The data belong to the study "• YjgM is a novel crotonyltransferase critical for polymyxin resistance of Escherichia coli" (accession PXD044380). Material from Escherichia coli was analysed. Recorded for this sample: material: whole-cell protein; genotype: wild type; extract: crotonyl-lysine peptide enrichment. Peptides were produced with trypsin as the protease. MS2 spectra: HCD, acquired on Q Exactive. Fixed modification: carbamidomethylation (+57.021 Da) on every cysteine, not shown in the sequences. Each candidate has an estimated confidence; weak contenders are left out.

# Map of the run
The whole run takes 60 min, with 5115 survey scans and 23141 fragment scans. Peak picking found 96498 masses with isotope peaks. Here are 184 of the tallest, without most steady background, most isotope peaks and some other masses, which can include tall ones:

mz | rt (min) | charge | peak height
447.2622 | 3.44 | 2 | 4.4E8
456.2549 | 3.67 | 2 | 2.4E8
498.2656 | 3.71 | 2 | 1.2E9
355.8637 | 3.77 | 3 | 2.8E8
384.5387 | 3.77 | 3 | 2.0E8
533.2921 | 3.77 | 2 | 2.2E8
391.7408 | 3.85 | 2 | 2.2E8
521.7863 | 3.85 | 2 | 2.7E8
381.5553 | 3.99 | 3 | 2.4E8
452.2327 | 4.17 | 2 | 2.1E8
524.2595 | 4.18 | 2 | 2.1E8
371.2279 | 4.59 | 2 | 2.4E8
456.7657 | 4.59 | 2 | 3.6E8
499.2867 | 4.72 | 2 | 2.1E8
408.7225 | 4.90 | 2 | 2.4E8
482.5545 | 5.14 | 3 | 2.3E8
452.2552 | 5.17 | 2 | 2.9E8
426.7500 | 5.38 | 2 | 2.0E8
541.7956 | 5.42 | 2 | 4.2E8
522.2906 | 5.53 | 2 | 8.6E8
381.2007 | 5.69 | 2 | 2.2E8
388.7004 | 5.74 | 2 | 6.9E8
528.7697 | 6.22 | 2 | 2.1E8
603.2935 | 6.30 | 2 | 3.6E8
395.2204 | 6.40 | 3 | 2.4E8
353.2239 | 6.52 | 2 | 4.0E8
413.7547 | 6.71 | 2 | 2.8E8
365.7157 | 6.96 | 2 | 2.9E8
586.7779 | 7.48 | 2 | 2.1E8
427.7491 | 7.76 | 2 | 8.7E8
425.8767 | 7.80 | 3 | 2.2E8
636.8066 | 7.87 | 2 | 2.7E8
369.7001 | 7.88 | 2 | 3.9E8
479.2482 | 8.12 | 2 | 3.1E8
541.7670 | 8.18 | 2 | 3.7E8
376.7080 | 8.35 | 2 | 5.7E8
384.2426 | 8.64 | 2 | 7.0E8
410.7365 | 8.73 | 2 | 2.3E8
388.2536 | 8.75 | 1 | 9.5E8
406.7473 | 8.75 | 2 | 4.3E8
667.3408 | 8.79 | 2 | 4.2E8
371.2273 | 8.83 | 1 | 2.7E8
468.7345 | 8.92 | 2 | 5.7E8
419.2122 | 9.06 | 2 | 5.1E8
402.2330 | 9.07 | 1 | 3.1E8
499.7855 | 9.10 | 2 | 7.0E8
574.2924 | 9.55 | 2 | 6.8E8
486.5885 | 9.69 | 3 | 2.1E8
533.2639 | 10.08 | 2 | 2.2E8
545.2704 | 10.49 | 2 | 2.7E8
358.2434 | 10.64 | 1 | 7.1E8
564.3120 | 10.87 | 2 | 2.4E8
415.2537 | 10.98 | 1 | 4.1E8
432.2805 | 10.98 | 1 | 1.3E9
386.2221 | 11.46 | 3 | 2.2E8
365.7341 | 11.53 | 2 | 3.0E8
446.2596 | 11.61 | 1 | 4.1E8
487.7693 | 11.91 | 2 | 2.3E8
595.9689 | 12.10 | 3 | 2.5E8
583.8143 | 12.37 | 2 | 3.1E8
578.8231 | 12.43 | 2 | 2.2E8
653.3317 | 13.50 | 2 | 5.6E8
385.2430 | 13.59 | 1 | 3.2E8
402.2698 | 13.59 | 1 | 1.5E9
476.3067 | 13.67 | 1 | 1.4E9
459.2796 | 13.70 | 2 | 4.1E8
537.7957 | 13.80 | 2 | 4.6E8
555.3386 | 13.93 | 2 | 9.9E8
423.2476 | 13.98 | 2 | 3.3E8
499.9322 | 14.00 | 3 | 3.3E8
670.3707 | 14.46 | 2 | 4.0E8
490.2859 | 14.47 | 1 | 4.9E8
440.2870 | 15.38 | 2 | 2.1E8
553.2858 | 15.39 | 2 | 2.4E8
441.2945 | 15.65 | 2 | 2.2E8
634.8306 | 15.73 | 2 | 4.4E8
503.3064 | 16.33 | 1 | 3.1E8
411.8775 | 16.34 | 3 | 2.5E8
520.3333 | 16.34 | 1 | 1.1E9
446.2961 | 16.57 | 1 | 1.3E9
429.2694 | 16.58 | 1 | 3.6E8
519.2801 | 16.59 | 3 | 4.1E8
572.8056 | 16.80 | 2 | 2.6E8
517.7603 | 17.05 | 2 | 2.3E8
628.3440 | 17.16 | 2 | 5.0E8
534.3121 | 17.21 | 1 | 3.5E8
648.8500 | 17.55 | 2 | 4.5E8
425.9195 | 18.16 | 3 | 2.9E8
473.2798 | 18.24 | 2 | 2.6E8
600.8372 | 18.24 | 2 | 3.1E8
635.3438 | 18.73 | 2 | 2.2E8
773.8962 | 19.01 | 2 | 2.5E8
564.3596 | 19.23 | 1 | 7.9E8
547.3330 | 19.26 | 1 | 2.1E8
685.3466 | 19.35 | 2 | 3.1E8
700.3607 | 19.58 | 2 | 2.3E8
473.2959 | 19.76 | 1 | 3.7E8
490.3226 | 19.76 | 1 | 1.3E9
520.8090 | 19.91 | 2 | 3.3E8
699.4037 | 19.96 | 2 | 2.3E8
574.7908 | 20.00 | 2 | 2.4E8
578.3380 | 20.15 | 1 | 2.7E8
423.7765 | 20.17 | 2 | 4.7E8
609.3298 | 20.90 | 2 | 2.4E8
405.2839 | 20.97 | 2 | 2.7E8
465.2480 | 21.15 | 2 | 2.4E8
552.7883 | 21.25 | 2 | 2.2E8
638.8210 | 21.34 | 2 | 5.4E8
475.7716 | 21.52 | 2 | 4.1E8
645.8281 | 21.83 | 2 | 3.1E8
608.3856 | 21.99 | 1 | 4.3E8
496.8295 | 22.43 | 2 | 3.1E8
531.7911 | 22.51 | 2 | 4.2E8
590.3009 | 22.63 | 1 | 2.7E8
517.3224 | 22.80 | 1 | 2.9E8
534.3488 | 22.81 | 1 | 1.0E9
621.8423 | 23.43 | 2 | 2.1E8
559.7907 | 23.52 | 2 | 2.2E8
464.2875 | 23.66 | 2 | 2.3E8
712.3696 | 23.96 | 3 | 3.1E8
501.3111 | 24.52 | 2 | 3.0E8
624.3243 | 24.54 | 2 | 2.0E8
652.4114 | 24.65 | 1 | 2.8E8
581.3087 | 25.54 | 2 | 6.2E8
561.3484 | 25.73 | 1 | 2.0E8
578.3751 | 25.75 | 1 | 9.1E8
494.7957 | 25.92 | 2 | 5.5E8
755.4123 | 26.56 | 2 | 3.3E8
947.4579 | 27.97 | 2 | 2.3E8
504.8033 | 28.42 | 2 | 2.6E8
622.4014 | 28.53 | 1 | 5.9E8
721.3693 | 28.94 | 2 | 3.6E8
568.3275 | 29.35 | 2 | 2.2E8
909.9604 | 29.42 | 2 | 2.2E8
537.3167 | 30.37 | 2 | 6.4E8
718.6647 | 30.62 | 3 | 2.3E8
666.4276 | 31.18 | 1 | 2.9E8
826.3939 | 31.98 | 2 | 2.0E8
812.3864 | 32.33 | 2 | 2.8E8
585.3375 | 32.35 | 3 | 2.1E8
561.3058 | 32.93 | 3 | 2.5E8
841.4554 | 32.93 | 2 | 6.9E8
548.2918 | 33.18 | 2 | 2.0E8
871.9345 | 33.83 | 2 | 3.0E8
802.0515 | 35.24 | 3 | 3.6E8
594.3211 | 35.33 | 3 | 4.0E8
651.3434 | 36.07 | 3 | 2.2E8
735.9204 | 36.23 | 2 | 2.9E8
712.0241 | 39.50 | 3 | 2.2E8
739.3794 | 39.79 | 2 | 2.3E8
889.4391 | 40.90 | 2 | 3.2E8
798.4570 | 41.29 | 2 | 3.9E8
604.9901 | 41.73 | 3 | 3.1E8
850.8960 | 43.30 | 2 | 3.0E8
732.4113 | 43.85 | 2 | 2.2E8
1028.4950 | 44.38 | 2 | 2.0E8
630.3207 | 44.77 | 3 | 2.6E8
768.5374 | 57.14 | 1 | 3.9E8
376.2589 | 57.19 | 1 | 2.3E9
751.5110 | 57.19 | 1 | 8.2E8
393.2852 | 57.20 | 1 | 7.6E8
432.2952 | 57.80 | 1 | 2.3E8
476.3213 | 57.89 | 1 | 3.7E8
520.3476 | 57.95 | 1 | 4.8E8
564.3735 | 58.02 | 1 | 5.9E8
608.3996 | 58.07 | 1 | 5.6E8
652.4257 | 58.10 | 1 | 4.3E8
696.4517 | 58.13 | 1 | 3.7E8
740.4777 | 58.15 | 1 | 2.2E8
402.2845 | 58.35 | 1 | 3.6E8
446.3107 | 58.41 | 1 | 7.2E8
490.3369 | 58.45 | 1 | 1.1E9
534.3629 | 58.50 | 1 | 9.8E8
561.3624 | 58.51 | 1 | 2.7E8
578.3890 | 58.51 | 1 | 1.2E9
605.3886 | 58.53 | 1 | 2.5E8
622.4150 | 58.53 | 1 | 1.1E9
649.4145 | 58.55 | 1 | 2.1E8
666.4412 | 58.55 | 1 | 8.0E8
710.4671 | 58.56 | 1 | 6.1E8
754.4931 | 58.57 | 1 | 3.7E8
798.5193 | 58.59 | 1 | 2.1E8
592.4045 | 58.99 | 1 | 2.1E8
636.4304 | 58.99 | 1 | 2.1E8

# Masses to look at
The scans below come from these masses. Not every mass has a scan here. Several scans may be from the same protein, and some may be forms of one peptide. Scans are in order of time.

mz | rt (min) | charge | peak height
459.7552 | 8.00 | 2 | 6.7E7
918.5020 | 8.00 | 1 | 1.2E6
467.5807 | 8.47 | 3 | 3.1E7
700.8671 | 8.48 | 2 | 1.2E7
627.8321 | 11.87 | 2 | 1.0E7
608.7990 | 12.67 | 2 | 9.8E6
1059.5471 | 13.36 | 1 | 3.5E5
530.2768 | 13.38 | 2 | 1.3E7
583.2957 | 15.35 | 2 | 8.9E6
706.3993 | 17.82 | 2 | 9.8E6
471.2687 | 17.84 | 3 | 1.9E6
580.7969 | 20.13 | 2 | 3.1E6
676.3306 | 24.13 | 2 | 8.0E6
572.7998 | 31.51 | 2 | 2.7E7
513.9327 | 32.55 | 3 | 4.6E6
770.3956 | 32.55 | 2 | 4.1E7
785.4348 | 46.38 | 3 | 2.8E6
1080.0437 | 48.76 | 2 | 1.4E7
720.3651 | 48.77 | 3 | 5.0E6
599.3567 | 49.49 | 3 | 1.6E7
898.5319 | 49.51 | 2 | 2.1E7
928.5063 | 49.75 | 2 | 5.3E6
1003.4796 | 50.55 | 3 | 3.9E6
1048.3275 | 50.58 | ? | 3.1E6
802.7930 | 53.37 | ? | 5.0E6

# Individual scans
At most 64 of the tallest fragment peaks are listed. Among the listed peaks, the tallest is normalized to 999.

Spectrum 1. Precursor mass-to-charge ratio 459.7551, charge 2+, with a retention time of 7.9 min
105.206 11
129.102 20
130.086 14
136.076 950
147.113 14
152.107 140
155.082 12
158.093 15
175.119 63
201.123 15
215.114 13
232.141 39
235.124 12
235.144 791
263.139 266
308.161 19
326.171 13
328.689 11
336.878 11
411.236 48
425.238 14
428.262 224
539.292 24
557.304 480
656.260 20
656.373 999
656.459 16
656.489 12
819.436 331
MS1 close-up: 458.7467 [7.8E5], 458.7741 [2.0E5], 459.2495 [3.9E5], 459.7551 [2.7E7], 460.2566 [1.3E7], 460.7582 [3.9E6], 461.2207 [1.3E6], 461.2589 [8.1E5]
First choice: VYVEK(+68.03)GR [0.99]
From: DNA-directed RNA polymerase subunit beta (rpoB, P0A8V4)
Peak assignments:
ion	m/z
immonium Y	136.076
y1-NH3	158.093
y1	175.119
y2-NH3	215.114
y2	232.141
a2	235.144
b2	263.139
int(EK(+68.03)-H2O)	308.161
int(EK(+68.03))	326.171
y5^2+	328.689
y3-NH3	411.236
int(VEK(+68.03))	425.238
y3	428.262
y4-H2O	539.292
y4	557.304
y5	656.373
y6	819.436

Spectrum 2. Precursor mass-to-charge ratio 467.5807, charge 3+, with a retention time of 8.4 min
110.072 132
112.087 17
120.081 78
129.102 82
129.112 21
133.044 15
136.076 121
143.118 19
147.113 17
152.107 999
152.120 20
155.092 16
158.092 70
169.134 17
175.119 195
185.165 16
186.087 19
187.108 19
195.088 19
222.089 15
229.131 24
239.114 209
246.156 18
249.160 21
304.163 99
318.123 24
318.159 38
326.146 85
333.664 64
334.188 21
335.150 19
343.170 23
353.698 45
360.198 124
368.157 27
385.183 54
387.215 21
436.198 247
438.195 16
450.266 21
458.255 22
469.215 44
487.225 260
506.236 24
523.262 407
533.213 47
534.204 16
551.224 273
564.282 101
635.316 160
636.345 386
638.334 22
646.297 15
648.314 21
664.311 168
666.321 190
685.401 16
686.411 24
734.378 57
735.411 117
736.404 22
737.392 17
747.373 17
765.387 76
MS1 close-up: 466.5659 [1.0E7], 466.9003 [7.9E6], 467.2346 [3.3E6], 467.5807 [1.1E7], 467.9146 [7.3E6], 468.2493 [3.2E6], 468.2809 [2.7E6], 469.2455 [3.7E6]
First choice: THSSGK(+68.03)VLYNAR [0.99]
From: DNA-directed RNA polymerase subunit beta (rpoB, P0A8V4)
Peak assignments:
ion	m/z
immonium H	110.072
immonium R-NH3	112.087
immonium Y	136.076
y1-NH3	158.092
y1	175.119
int(NA)	186.087
y2-NH3	229.131
b2	239.114
y2	246.156
b3	326.146
b6^2+	333.664
y3-NH3	343.170
y3	360.198
y4-NH3	506.236
y4	523.262
y5	636.345
b6-H2O	648.314
b6	666.321
y6	735.411
a7	737.392
b7-H2O	747.373
b7	765.387

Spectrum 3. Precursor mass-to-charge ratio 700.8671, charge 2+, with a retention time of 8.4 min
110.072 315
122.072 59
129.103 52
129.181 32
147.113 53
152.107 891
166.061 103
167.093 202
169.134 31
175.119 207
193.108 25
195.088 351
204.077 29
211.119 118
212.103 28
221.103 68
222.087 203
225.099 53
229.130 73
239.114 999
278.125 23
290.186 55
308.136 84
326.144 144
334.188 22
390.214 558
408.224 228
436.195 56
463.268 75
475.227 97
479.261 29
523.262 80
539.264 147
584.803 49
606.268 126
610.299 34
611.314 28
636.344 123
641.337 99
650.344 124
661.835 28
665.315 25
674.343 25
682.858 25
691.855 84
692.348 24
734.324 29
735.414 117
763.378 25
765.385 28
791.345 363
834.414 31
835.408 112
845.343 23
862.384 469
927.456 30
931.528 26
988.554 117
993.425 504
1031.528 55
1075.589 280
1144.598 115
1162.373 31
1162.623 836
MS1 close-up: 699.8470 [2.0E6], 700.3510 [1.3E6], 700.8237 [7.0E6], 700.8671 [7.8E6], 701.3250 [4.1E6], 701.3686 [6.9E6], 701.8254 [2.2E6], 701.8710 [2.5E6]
Same neutral mass as scan 2, at another charge and at about the same time. Shared peaks include that scan's b2, b3, b7, y1, y4, y5 and y6.
First choice: THSSGK(+68.03)VLYNAR [0.99]
From: DNA-directed RNA polymerase subunit beta (rpoB, P0A8V4)
Peak assignments:
ion	m/z
immonium H	110.072
y1	175.119
a2	211.119
b2-H2O	221.103
int(HS)	225.099
y2-NH3	229.130
b2	239.114
b3-H2O	308.136
b3	326.144
y4	523.262
y5	636.344
y11-H2O^2+	641.337
y11^2+	650.344
p-H2O^2+	691.855
p-NH3^2+	692.348
y6	735.414
b7	765.385
y7	931.528
y8	988.554
y9	1075.589
y10-H2O	1144.598
y10	1162.623

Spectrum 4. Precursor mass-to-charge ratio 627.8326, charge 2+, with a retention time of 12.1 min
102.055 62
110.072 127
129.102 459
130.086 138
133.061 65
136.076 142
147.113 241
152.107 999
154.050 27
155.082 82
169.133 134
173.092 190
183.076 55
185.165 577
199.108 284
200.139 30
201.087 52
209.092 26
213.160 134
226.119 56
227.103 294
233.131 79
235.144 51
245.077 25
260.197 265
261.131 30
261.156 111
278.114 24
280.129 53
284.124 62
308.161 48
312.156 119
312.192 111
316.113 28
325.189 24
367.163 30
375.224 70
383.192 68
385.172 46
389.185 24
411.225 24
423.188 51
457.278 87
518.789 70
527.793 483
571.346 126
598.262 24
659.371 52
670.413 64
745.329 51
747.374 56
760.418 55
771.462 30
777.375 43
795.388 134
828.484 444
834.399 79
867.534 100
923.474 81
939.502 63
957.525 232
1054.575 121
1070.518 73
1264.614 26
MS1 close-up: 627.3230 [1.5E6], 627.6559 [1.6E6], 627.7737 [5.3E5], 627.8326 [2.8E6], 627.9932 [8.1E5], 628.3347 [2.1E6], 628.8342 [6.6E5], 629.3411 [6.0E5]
First choice: EAPEGTVK(+68.03)DIK [0.99]
From: DNA-directed RNA polymerase subunit beta (rpoB, P0A8V4)
Peak assignments:
ion	m/z
a1	102.055
y1-H2O	129.102
y1-NH3	130.086
y1	147.113
a2	173.092
b2-H2O	183.076
b2	201.087
y2	260.197
b3-H2O	280.129
int(PEG)	284.124
y3	375.224
int(PEGT)	385.172
int(VK(+68.03)D)	411.225
y9-H2O^2+	518.789
y9^2+	527.793
y4	571.346
y5	670.413
y6	771.462
y7	828.484
y8	957.525
y9	1054.575

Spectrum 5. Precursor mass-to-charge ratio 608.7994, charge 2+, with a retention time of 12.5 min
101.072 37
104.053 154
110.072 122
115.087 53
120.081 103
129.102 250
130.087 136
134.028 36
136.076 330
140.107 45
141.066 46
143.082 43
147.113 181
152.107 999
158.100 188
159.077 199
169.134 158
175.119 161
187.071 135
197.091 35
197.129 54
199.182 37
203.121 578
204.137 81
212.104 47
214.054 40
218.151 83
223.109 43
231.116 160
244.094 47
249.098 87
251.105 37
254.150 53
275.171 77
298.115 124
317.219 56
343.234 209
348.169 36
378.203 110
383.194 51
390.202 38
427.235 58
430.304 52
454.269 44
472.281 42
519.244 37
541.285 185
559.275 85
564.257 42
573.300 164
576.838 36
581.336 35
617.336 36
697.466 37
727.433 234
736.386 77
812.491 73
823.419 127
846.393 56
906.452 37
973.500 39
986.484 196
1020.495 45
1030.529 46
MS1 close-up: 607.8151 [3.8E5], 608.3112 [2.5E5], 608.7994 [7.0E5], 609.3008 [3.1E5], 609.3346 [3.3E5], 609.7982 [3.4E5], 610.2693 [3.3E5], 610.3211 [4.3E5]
First choice: MVYSYTEK(+68.03)K [0.99]
From: DNA-directed RNA polymerase subunit beta (rpoB, P0A8V4)
Peak assignments:
ion	m/z
immonium M	104.053
y1-H2O	129.102
y1-NH3	130.087
immonium Y	136.076
y1	147.113
a2	203.121
b2	231.116
y2	343.234
y3-H2O	454.269
y3	472.281
y5	736.386
y6	823.419
y7	986.484

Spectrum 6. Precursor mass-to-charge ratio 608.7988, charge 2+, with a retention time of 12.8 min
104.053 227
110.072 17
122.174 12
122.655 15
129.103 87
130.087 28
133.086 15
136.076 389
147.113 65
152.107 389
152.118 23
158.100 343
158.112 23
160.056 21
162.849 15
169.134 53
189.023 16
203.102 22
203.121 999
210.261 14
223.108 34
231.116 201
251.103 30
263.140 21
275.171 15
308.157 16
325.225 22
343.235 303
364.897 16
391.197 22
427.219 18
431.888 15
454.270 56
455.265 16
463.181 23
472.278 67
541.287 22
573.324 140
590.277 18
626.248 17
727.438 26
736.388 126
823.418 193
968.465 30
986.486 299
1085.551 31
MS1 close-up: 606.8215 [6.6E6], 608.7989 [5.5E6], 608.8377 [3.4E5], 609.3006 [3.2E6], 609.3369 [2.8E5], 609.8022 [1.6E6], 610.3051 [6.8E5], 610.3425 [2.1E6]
Same precursor as scan 5 and at about the same time. The peaks in common include that scan's b2, y1, y2, y3, y5, y6 and y7.
First choice: MVYSYTEK(+68.03)K [0.99]
From: DNA-directed RNA polymerase subunit beta (rpoB, P0A8V4)
Peak assignments:
ion	m/z
immonium M	104.053
y1-H2O	129.103
y1-NH3	130.087
immonium Y	136.076
y1	147.113
a2	203.121
int(YS-CO)	223.108
b2	231.116
int(YS)	251.103
int(VY)	263.140
y2-H2O	325.225
y2	343.235
int(TEK(+68.03))	427.219
y3-H2O	454.270
y3	472.278
y4	573.324
int(YTEK(+68.03))	590.277
y5	736.388
y6	823.418
y7-H2O	968.465
y7	986.486
y8	1085.551

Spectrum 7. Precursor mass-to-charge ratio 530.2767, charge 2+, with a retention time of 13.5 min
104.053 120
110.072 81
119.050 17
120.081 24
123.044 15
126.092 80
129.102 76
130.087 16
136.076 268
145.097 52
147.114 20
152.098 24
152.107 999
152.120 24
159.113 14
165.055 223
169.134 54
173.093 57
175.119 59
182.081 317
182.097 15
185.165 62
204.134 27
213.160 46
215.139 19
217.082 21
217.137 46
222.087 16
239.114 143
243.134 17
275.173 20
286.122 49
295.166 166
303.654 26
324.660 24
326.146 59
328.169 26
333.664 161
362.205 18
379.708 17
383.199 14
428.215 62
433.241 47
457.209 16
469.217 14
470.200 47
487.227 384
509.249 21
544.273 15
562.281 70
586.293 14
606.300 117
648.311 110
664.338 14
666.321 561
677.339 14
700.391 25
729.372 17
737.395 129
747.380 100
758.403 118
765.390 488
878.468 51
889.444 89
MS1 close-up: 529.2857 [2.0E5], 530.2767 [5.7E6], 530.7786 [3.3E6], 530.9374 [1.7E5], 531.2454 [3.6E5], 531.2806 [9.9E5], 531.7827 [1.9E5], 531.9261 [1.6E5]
Relative to scan 3, the neutral mass is about 341.18 Da lighter. Shared peaks include that scan's b2, b3 and b7. Moved by the same mass: that scan's y4 to 182.081 (y1 here), y5 to 295.166 (y2 here).
First choice: THSSGK(+68.03)VLY [0.90]
From: DNA-directed RNA polymerase subunit beta (rpoB, P0A8V4)
Peak assignments:
ion	m/z
immonium H	110.072
immonium Y	136.076
y1	182.081
int(VL-CO)	185.165
int(VL)	213.160
b2	239.114
y2	295.166
b6-H2O^2+	324.660
b3	326.146
b6^2+	333.664
b7^2+	383.199
int(SSGK(+68.03))	428.215
b5	470.200
b6-H2O	648.311
b6	666.321
a7	737.395
b7-H2O	747.380
b7	765.390
b8	878.468

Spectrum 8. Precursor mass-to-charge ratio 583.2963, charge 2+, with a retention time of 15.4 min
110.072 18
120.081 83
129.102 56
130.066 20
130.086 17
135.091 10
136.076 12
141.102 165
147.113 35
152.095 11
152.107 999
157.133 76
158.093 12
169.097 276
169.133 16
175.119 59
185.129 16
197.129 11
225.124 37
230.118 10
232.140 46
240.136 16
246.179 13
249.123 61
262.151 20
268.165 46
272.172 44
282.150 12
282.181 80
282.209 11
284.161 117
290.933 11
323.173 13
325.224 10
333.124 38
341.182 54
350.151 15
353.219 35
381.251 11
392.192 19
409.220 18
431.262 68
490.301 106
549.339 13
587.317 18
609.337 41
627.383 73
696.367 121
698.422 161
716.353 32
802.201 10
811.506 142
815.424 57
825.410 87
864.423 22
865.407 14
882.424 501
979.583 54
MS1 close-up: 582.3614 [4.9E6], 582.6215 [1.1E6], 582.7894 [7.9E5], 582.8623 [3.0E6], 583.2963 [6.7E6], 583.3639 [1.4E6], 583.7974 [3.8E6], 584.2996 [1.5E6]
First choice: SK(+68.03)GESSLFSR [0.99]
From: DNA-directed RNA polymerase subunit beta (rpoB, P0A8V4)
Peak assignments:
ion	m/z
immonium F	120.081
y1-NH3	158.093
y1	175.119
y2	262.151
b2	284.161
b3-H2O	323.173
b3	341.182
y3-NH3	392.192
y3	409.220
y5	609.337
y6	696.367
y7	825.410
y8-H2O	864.423
y8-NH3	865.407
y8	882.424

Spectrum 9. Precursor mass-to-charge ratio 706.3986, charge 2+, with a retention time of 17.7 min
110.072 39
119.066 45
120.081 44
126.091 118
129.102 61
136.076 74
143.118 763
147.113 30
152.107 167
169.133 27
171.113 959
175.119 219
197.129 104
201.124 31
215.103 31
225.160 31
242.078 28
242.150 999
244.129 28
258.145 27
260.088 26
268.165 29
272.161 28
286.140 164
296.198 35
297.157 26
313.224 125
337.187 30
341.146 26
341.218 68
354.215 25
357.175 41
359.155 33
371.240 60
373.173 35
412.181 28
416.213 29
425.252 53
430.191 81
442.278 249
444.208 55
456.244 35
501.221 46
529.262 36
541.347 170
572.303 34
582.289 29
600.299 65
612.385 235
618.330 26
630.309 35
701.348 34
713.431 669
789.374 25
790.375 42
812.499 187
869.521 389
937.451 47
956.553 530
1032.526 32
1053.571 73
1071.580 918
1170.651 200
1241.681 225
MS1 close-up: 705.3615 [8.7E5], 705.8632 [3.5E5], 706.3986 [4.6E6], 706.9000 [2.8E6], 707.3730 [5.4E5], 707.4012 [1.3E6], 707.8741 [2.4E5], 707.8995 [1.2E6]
First choice: AVAVDSGVTAVAK(+68.03)R [0.99]
From: DNA-directed RNA polymerase subunit beta (rpoB, P0A8V4)
Peak assignments:
ion	m/z
a2	143.118
b2	171.113
y1	175.119
int(VT)	201.124
int(VD)	215.103
int(DSG-H2O)	242.078
b3	242.150
int(SGV)	244.129
int(GVT)	258.145
int(DSG)	260.088
int(AK(+68.03))	268.165
int(VTA)	272.161
int(AVD)	286.140
a4	313.224
b4	341.218
y2-NH3	354.215
int(VDSG)	359.155
y2	371.240
int(AVDS)	373.173
y3-NH3	425.252
y3	442.278
b5	456.244
y4	541.347
a7	572.303
b7-H2O	582.289
b7	600.299
y5	612.385
y6	713.431
y7	812.499
y8	869.521
y9	956.553
y10-H2O	1053.571
y10	1071.580
y11	1170.651
y12	1241.681

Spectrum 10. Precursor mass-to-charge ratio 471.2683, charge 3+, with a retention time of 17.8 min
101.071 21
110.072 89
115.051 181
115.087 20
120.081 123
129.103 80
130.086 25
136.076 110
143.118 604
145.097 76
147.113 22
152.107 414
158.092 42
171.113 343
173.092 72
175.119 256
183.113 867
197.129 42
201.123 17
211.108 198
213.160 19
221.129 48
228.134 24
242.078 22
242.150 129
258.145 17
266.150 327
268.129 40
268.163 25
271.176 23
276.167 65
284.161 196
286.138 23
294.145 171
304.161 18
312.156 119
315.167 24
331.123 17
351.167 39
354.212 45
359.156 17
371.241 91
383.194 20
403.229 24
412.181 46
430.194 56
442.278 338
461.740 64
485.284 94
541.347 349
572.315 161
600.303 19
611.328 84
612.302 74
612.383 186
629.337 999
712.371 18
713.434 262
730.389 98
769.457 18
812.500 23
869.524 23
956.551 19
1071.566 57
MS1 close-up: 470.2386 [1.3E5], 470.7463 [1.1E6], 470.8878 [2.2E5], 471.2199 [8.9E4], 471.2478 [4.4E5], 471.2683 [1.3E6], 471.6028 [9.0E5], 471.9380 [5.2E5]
Same neutral mass as scan 9, at another charge and at about the same time. The peaks in common include scan 9's y2, y3, y4, y5, y6, y7, y8 and y9.
First choice: AVAVDSGVTAVAK(+68.03)R [0.99]
From: DNA-directed RNA polymerase subunit beta (rpoB, P0A8V4)
Peak assignments:
ion	m/z
a2	143.118
y1-NH3	158.092
b2	171.113
y1	175.119
b3	242.150
int(GVT)	258.145
y4^2+	271.176
int(AVD)	286.138
y2-NH3	354.212
int(VDSG)	359.156
y2	371.241
y3	442.278
y4	541.347
b7	600.303
y5	612.383
y6	713.434
y7	812.500
y8	869.524
y9	956.551

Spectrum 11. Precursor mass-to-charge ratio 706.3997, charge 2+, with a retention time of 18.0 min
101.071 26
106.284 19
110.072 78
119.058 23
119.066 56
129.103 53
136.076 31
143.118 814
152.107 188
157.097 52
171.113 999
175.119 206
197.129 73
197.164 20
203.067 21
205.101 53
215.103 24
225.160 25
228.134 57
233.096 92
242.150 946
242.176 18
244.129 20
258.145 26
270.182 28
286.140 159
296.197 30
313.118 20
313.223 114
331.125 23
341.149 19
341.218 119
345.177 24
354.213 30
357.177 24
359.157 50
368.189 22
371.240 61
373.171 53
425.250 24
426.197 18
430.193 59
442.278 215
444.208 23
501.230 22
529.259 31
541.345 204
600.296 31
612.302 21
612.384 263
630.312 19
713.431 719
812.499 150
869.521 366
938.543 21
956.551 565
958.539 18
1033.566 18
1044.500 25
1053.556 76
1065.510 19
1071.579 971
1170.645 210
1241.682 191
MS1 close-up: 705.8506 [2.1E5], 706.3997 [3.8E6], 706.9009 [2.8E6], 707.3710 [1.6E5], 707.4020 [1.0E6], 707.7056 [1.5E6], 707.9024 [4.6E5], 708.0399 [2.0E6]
Same neutral mass as scan 10, in a different charge state and at about the same time. Shared peaks include that scan's y2, y3, y4, y5, y6, y7, y8 and y9.
First choice: AVAVDSGVTAVAK(+68.03)R [0.99]
From: DNA-directed RNA polymerase subunit beta (rpoB, P0A8V4)
Peak assignments:
ion	m/z
int(GV-CO)	129.103
a2	143.118
int(GV)	157.097
b2	171.113
y1	175.119
int(DS)	203.067
int(VD)	215.103
b3	242.150
int(SGV)	244.129
int(GVT)	258.145
int(VAV)	270.182
int(AVD)	286.140
a4	313.223
b4	341.218
int(SGVT)	345.177
y2-NH3	354.213
int(VDSG)	359.157
y2	371.240
int(AVDS)	373.171
y3-NH3	425.250
y3	442.278
y4	541.345
b7	600.296
y5	612.384
y6	713.431
y7	812.499
y8	869.521
y9-H2O	938.543
y9	956.551
y10	1071.579
y11	1170.645
y12	1241.682

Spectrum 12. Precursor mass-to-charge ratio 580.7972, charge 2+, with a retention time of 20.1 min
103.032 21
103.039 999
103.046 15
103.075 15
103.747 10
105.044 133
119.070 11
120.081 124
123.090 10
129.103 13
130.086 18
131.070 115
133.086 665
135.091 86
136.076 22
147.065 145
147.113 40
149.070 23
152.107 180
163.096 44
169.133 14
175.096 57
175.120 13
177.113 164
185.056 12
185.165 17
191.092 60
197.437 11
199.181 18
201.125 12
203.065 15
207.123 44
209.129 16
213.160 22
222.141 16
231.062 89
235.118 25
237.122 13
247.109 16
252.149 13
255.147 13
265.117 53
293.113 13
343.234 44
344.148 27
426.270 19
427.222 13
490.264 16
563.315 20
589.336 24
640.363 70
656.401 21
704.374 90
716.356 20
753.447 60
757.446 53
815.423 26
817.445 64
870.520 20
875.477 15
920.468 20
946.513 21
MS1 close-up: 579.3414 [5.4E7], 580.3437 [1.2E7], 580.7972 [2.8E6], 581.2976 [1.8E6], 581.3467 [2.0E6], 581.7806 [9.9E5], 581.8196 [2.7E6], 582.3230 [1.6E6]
First choice: DDIIDVM(+15.99)K(+68.03)K [0.90]
From: DNA-directed RNA polymerase subunit beta (rpoB, P0A8V4)
Peak assignments:
ion	m/z
y1-H2O	129.103
y1-NH3	130.086
y1	147.113
a2	203.065
b2	231.062
y2	343.234
b3	344.148
y3-CH4SO	426.270
y3	490.264
y4	589.336
y5-CH4SO	640.363
y5	704.374
y6-CH4SO	753.447
y6	817.445

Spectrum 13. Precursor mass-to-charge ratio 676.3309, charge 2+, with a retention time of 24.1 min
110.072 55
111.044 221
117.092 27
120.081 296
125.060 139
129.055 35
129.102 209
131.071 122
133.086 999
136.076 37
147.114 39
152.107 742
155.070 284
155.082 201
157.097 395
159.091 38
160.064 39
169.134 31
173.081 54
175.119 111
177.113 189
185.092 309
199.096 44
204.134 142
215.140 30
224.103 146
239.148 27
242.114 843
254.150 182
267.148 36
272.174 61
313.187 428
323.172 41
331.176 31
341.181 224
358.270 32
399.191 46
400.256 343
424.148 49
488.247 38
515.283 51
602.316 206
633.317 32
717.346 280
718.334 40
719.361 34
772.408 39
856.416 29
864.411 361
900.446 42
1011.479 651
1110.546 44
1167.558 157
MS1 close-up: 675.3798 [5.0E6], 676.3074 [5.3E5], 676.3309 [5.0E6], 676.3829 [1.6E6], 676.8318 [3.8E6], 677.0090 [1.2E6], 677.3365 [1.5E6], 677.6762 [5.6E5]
First choice: SPGVFFDSDK(+68.03)GK [0.99]
From: DNA-directed RNA polymerase subunit beta (rpoB, P0A8V4)
Peak assignments:
ion	m/z
immonium F	120.081
y1-H2O	129.102
y1	147.114
int(PG)	155.082
a2	157.097
b2	185.092
y2	204.134
b3-H2O	224.103
b3	242.114
int(K(+68.03)G)	254.150
a4	313.187
b4-H2O	323.172
b4	341.181
y3	400.256
b5	488.247
y4	515.283
y5	602.316
y6	717.346
y7	864.411
y8	1011.479
y9	1110.546
y10	1167.558

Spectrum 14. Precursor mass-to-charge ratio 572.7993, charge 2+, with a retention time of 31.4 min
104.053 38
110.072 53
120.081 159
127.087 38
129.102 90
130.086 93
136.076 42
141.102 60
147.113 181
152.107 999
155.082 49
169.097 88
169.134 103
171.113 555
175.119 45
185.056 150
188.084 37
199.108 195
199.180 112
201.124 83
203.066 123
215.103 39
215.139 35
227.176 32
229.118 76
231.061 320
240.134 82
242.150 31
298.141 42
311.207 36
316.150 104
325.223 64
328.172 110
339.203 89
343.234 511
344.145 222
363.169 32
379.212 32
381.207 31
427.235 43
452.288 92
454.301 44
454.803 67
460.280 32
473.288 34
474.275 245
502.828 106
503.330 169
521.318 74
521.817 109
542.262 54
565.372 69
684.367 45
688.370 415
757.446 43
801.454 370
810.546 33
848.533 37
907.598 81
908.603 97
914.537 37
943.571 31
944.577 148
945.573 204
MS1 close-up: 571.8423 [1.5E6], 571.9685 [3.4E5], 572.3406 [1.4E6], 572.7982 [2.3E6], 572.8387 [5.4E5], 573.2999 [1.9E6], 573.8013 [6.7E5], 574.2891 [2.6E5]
Against scan 12, this peptide measures about 16.00 Da lighter. The peaks in common include scan 12's b2, b3, y1 and y2. Moved by the same mass: scan 12's y3 to 474.275, y5 to 688.370, y6 to 801.454.
First choice: DDIIDVMK(+68.03)K [0.99]
From: DNA-directed RNA polymerase subunit beta (rpoB, P0A8V4)
Peak assignments:
ion	m/z
immonium M	104.053
y1-H2O	129.102
y1-NH3	130.086
y1	147.113
a2	203.066
b2	231.061
a3	316.150
y2-H2O	325.223
y2	343.234
b3	344.145
int(VMK(+68.03))	427.235
y3	474.275
int(DVMK(+68.03))	542.262
y5	688.370
y6	801.454
y7	914.537

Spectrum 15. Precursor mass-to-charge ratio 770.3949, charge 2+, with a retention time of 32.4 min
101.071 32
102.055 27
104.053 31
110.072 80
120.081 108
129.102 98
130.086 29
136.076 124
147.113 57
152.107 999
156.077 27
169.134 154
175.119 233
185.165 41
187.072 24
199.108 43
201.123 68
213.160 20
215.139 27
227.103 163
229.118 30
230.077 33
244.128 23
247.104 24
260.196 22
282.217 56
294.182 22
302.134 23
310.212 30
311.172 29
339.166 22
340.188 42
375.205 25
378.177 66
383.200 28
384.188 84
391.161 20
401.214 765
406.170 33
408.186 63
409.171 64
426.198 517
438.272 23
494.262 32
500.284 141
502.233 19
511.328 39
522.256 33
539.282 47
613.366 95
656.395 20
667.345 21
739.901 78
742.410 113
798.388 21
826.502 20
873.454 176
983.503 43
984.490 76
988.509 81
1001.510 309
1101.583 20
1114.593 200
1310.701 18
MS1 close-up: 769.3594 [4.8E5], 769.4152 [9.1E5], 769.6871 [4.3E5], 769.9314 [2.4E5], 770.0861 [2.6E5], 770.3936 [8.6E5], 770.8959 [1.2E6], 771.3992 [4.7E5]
First choice: DNK(+68.03)LQMELVPER [0.99]
From: DNA-directed RNA polymerase subunit beta (rpoB, P0A8V4)
Peak assignments:
ion	m/z
immonium Q	101.071
immonium E	102.055
immonium M	104.053
y1	175.119
int(LV-CO)	185.165
int(PE-CO)	199.108
int(LV)	213.160
int(PE)	227.103
b2	230.077
int(K(+68.03)L-CO)	282.217
int(K(+68.03)L)	310.212
int(NK(+68.03))	311.172
y3-H2O	383.200
y3-NH3	384.188
y3	401.214
b3-H2O	408.186
b3-NH3	409.171
b3	426.198
int(K(+68.03)LQ)	438.272
y4	500.284
int(LQME)	502.233
b4-NH3	522.256
b4	539.282
y5	613.366
b5	667.345
y6	742.410
b6	798.388
y7	873.454
y8-H2O	983.503
y8-NH3	984.490
y8	1001.510
y9	1114.593

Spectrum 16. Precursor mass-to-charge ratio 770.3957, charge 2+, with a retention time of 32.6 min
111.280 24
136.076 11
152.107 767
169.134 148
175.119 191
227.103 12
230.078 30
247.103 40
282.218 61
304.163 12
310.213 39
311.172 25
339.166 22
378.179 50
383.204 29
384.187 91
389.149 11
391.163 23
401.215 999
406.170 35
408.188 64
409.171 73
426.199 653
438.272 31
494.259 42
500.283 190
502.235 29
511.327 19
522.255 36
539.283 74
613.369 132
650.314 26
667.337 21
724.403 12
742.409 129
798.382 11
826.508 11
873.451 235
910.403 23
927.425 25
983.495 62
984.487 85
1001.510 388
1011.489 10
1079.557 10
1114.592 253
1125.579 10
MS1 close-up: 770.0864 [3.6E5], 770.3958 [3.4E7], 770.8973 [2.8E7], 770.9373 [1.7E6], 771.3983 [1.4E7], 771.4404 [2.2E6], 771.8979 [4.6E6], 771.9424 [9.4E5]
Same precursor as scan 15 and at about the same time. The peaks in common include scan 15's y1, y3, y4, y5, y6, y7, y8 and y9.
First choice: DNK(+68.03)LQMELVPER [0.99]
From: DNA-directed RNA polymerase subunit beta (rpoB, P0A8V4)
Peak assignments:
ion	m/z
y1	175.119
int(PE)	227.103
b2	230.078
int(K(+68.03)L-CO)	282.218
y2	304.163
int(K(+68.03)L)	310.213
int(NK(+68.03))	311.172
y3-H2O	383.204
y3-NH3	384.187
int(QME)	389.149
y3	401.215
b3-H2O	408.188
b3-NH3	409.171
b3	426.199
int(K(+68.03)LQ)	438.272
y4	500.283
int(LQME)	502.235
b4-NH3	522.255
b4	539.283
y5	613.369
b5-NH3	650.314
b5	667.337
y6-H2O	724.403
y6	742.409
b6	798.382
y7	873.451
b7-NH3	910.403
b7	927.425
y8-H2O	983.495
y8-NH3	984.487
y8	1001.510
y9	1114.592

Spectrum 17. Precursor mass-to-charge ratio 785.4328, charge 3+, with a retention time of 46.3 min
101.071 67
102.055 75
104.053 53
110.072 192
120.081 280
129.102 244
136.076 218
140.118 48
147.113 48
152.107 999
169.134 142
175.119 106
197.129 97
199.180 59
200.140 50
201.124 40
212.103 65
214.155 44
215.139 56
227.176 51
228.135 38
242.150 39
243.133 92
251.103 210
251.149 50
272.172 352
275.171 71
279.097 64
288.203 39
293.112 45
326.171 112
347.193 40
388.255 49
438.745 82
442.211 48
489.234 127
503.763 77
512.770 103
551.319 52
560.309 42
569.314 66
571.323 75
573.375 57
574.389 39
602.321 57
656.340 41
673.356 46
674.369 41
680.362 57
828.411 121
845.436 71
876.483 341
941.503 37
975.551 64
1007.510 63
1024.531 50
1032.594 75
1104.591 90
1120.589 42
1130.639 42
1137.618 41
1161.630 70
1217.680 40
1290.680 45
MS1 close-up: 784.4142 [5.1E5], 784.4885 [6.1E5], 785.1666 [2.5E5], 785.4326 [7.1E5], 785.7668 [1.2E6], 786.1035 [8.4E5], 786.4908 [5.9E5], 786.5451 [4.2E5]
First choice: QLEKDDVK(+68.03)LIEVPVEYIAGK [0.98]
From: DNA-directed RNA polymerase subunit beta (rpoB, P0A8V4)
Peak assignments:
ion	m/z
a1	101.071
immonium E	102.055
y1-H2O	129.102
immonium Y	136.076
y1	147.113
a2	214.155
b2	242.150
y3	275.171
int(EVP)	326.171
y4	388.255
y8^2+	438.745
int(PVEY)	489.234
b8-H2O^2+	503.763
b8^2+	512.770
y5	551.319
b9-H2O^2+	560.309
b9^2+	569.314
int(PVEYI)	602.321
int(PVEYIA)	673.356
y6	680.362
b7	828.411
y8	876.483
y9	975.551
b8-NH3	1007.510
b8	1024.531
y10	1104.591
b9-NH3	1120.589
b9	1137.618
y11	1217.680

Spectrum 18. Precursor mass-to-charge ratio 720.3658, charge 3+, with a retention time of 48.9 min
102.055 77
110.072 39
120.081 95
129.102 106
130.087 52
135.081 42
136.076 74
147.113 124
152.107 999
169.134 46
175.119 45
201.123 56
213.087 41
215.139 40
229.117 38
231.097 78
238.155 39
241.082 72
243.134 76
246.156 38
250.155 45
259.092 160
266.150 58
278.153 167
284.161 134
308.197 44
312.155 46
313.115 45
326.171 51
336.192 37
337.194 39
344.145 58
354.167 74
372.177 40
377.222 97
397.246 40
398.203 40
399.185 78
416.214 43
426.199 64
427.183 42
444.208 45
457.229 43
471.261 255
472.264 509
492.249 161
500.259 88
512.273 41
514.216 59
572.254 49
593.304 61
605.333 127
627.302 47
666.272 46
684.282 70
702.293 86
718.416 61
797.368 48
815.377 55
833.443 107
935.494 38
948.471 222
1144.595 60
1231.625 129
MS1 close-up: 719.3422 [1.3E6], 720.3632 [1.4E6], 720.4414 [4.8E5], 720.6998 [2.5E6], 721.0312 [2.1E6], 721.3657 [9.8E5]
First choice: EEIEGSGILSK(+68.03)DDIIDVMK [0.99]
From: DNA-directed RNA polymerase subunit beta (rpoB, P0A8V4)
Peak assignments:
ion	m/z
a1	102.055
y1-H2O	129.102
y1-NH3	130.087
y1	147.113
a2	231.097
b2-H2O	241.082
b2	259.092
y2	278.153
int(DDI)	344.145
b3-H2O	354.167
b3	372.177
y3	377.222
int(LSK(+68.03))	397.246
int(SK(+68.03)D)	399.185
int(K(+68.03)DD)	427.183
int(DDII)	457.229
y4	492.249
int(LSK(+68.03)D)	512.273
int(SK(+68.03)DD)	514.216
y5	605.333
b7-H2O	684.282
b7	702.293
y6	718.416
b8-H2O	797.368
b8	815.377
y7	833.443
y8	948.471
y9	1144.595
y10	1231.625

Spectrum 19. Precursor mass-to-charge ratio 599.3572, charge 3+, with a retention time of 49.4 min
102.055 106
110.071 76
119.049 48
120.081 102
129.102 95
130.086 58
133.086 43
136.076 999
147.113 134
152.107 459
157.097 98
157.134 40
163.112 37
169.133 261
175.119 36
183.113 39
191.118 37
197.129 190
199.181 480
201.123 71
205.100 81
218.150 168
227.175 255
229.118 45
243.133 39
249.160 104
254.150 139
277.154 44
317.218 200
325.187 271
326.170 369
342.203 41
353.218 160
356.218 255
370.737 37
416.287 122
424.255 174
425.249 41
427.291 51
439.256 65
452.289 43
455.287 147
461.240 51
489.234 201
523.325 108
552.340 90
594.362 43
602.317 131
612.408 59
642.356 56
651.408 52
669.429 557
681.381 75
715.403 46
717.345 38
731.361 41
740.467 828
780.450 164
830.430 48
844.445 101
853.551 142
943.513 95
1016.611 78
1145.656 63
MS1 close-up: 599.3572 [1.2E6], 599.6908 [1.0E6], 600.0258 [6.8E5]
First choice: LIEVPVEYIAGK(+68.03)VVAK [0.99]
From: DNA-directed RNA polymerase subunit beta (rpoB, P0A8V4)
Peak assignments:
ion	m/z
immonium E	102.055
y1-H2O	129.102
y1-NH3	130.086
immonium Y	136.076
y1	147.113
int(VP-CO)	169.133
int(VP)	197.129
a2	199.181
y2-NH3	201.123
y2	218.150
b2	227.175
int(EV)	229.118
int(IE)	243.133
int(YI-CO)	249.160
int(GK(+68.03))	254.150
int(YI)	277.154
y3	317.218
int(AGK(+68.03))	325.187
int(EVP)	326.170
int(IEV)	342.203
int(GK(+68.03)V)	353.218
b3	356.218
y7^2+	370.737
y4	416.287
int(AGK(+68.03)V)	424.255
a4	427.291
int(IEVP)	439.256
int(GK(+68.03)VV)	452.289
b4	455.287
int(PVEY)	489.234
b5	552.340
int(PVEYI)	602.317
y5	612.408
b6	651.408
y6	669.429
y7	740.467
b7	780.450
y8	853.551
b8	943.513
y9	1016.611
y10	1145.656

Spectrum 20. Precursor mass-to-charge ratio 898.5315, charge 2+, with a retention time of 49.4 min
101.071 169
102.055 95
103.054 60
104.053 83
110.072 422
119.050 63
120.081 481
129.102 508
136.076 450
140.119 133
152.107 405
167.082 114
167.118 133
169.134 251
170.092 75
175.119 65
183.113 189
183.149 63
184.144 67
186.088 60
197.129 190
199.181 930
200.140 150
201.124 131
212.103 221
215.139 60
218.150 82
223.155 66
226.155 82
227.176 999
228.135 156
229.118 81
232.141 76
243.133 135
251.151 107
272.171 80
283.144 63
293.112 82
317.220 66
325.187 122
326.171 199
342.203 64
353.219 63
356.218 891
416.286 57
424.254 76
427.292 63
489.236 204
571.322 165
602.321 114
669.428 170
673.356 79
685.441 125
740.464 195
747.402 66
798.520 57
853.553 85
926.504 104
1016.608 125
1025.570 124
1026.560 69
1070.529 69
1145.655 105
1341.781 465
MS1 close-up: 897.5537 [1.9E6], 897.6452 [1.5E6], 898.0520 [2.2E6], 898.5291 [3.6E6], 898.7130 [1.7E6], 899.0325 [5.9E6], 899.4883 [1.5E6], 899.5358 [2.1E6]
Same neutral mass as scan 19, at another charge and at about the same time. The peaks in common include scan 19's y2, y3, y4, y6, y7, y8, y9 and y10.
First choice: LIEVPVEYIAGK(+68.03)VVAK [0.99]
From: DNA-directed RNA polymerase subunit beta (rpoB, P0A8V4)
Peak assignments:
ion	m/z
immonium E	102.055
y1-H2O	129.102
immonium Y	136.076
int(VP-CO)	169.134
int(VP)	197.129
a2	199.181
y2-H2O	200.140
y2-NH3	201.124
int(IE-CO)	215.139
y2	218.150
b2	227.176
int(EV)	229.118
int(IE)	243.133
int(EY)	293.112
y3	317.220
int(AGK(+68.03))	325.187
int(EVP)	326.171
int(IEV)	342.203
int(GK(+68.03)V)	353.219
b3	356.218
y4	416.286
int(AGK(+68.03)V)	424.254
int(PVEY)	489.236
int(PVEYI)	602.321
y6	669.428
int(PVEYIA)	673.356
y7	740.464
y8	853.553
y9	1016.608
y10	1145.655
y12	1341.781

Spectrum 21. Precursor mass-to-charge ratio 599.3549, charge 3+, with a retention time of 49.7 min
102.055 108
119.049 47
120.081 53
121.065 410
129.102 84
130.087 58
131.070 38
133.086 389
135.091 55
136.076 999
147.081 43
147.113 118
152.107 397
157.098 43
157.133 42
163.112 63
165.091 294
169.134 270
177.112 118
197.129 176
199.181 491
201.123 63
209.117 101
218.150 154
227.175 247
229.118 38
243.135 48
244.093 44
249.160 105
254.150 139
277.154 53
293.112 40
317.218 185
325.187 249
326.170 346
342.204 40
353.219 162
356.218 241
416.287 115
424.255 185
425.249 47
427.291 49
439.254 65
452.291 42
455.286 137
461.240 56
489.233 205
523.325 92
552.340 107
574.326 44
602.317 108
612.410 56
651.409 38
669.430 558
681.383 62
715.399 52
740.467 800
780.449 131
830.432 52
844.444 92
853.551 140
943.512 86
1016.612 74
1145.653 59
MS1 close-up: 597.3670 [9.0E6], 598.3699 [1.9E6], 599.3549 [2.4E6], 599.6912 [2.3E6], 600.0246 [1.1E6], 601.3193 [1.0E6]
Same neutral mass as scan 20, at another charge and at about the same time. Shared peaks include that scan's y2, y3, y4, y6, y7, y8, y9 and y10.
First choice: LIEVPVEYIAGK(+68.03)VVAK [0.99]
From: DNA-directed RNA polymerase subunit beta (rpoB, P0A8V4)
Peak assignments:
ion	m/z
immonium E	102.055
y1-H2O	129.102
y1-NH3	130.087
immonium Y	136.076
y1	147.113
int(VP-CO)	169.134
int(VP)	197.129
a2	199.181
y2-NH3	201.123
y2	218.150
b2	227.175
int(EV)	229.118
int(IE)	243.135
int(YI-CO)	249.160
int(GK(+68.03))	254.150
int(YI)	277.154
int(EY)	293.112
y3	317.218
int(AGK(+68.03))	325.187
int(EVP)	326.170
int(IEV)	342.204
int(GK(+68.03)V)	353.219
b3	356.218
y4	416.287
int(AGK(+68.03)V)	424.255
a4	427.291
int(IEVP)	439.254
b4	455.286
int(PVEY)	489.233
b5	552.340
int(PVEYI)	602.317
y5	612.410
b6	651.409
y6	669.430
y7	740.467
b7	780.449
y8	853.551
b8	943.512
y9	1016.612
y10	1145.653

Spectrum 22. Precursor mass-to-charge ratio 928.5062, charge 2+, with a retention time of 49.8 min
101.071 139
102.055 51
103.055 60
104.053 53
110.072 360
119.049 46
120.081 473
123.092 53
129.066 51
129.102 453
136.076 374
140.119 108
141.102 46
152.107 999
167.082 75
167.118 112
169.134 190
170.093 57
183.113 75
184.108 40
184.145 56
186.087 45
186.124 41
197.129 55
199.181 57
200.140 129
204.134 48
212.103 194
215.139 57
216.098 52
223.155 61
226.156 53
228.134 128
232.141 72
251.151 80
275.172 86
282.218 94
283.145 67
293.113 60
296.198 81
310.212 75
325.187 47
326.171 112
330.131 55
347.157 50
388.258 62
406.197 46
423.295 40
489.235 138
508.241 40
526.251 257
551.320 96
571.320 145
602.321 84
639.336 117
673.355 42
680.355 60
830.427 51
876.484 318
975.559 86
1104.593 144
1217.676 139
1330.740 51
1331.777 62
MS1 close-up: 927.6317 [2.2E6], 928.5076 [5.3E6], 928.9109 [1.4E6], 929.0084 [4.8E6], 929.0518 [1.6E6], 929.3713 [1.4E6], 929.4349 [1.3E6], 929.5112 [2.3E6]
Relative to scan 17, this peptide measures about 498.28 Da lighter. Recurring here: scan 17's y3, y4, y5, y6, y8, y9, y10 and y11. Moved by the same mass: scan 17's b7 to 330.131 (b3 here), b8 to 526.251 (b4 here), b9 to 639.336 (b5 here).
First choice: DDVK(+68.03)LIEVPVEYIAGK [0.99]
From: DNA-directed RNA polymerase subunit beta (rpoB, P0A8V4)
Peak assignments:
ion	m/z
immonium E	102.055
y1-H2O	129.102
immonium Y	136.076
y2-H2O	186.124
y2	204.134
y3	275.172
int(VPV)	296.198
int(EVP)	326.171
b3	330.131
y4	388.258
int(EYI)	406.197
int(K(+68.03)LI)	423.295
int(PVEY)	489.235
b4-H2O	508.241
b4	526.251
y5	551.320
int(PVEYI)	602.321
b5	639.336
int(PVEYIA)	673.355
y6	680.355
y8	876.484
y9	975.559
y10	1104.593
y11	1217.676

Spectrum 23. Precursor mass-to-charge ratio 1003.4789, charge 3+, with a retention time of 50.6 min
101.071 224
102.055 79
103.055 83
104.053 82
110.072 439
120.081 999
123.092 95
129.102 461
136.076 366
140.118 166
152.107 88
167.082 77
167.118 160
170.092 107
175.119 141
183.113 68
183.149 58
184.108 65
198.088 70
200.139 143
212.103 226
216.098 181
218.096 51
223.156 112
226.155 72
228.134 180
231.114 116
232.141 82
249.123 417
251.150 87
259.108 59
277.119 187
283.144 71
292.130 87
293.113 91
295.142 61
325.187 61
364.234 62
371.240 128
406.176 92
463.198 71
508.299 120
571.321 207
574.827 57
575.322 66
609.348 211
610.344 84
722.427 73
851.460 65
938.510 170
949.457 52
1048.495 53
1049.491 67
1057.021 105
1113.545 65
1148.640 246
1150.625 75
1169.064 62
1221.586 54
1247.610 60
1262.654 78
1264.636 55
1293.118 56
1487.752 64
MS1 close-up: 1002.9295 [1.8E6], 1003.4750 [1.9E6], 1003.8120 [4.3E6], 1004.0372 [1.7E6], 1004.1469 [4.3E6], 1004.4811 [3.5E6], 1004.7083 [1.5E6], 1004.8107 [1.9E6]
First choice: EFFGSSQLSQFMDQNNPLSEITHK(+68.03)R [0.99]
From: DNA-directed RNA polymerase subunit beta (rpoB, P0A8V4)
Peak assignments:
ion	m/z
immonium Q	101.071
a1	102.055
immonium M	104.053
immonium H	110.072
immonium F	120.081
y1	175.119
int(NP-CO)	184.108
int(SQ-H2O)	198.088
int(NP)	212.103
int(SQ)	216.098
a2	249.123
b2-H2O	259.108
b2	277.119
int(FGS)	292.130
int(FF)	295.142
int(NPL)	325.187
y2	371.240
b3-H2O	406.176
b4-H2O	463.198
y3	508.299
y9^2+	574.827
y4	609.348
y5	722.427
y6	851.460
y7	938.510
y15^2+	949.457
y17-NH3^2+	1048.495
y17^2+	1057.021
y18^2+	1113.545
y9	1148.640
y19-NH3^2+	1169.064
y21^2+	1264.636
y22^2+	1293.118
y12-NH3	1487.752

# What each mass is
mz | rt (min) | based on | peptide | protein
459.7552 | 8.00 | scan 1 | VYVEK(+68.03)GR | rpoB
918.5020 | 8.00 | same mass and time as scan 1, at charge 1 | VYVEK(+68.03)GR | rpoB
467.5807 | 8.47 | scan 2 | THSSGK(+68.03)VLYNAR | rpoB
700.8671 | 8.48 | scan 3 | THSSGK(+68.03)VLYNAR | rpoB
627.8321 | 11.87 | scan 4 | EAPEGTVK(+68.03)DIK | rpoB
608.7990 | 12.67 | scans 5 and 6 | MVYSYTEK(+68.03)K | rpoB
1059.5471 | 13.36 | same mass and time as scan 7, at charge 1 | THSSGK(+68.03)VLY | rpoB
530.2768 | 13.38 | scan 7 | THSSGK(+68.03)VLY | rpoB
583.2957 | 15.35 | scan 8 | SK(+68.03)GESSLFSR | rpoB
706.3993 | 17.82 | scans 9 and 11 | AVAVDSGVTAVAK(+68.03)R | rpoB
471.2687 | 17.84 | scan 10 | AVAVDSGVTAVAK(+68.03)R | rpoB
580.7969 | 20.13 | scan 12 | DDIIDVM(+15.99)K(+68.03)K | rpoB
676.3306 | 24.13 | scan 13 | SPGVFFDSDK(+68.03)GK | rpoB
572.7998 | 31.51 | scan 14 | DDIIDVMK(+68.03)K | rpoB
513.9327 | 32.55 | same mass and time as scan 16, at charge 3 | DNK(+68.03)LQMELVPER | rpoB
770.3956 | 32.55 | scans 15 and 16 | DNK(+68.03)LQMELVPER | rpoB
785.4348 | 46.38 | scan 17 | QLEKDDVK(+68.03)LIEVPVEYIAGK | rpoB
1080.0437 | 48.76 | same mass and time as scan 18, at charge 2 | EEIEGSGILSK(+68.03)DDIIDVMK | rpoB
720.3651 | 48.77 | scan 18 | EEIEGSGILSK(+68.03)DDIIDVMK | rpoB
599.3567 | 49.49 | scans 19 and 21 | LIEVPVEYIAGK(+68.03)VVAK | rpoB
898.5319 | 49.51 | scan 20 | LIEVPVEYIAGK(+68.03)VVAK | rpoB
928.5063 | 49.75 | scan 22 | DDVK(+68.03)LIEVPVEYIAGK | rpoB
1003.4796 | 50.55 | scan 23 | EFFGSSQLSQFMDQNNPLSEITHK(+68.03)R | rpoB
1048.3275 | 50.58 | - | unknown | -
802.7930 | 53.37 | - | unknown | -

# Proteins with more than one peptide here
- Scans 1, 2, 3, 4, 5, 6, 7, 8, 9, 10, 11, 12, 13, 14, 15, 16, 17, 18, 19, 20, 21, 22 and 23: 15 peptides of DNA-directed RNA polymerase subunit beta (rpoB, P0A8V4). These scans cover residues 1-9, 108-118, 152-175, 234-245, 261-267, 276-299, 412-431, 504-528, 638-647 and 707-720 of its 1342 residues.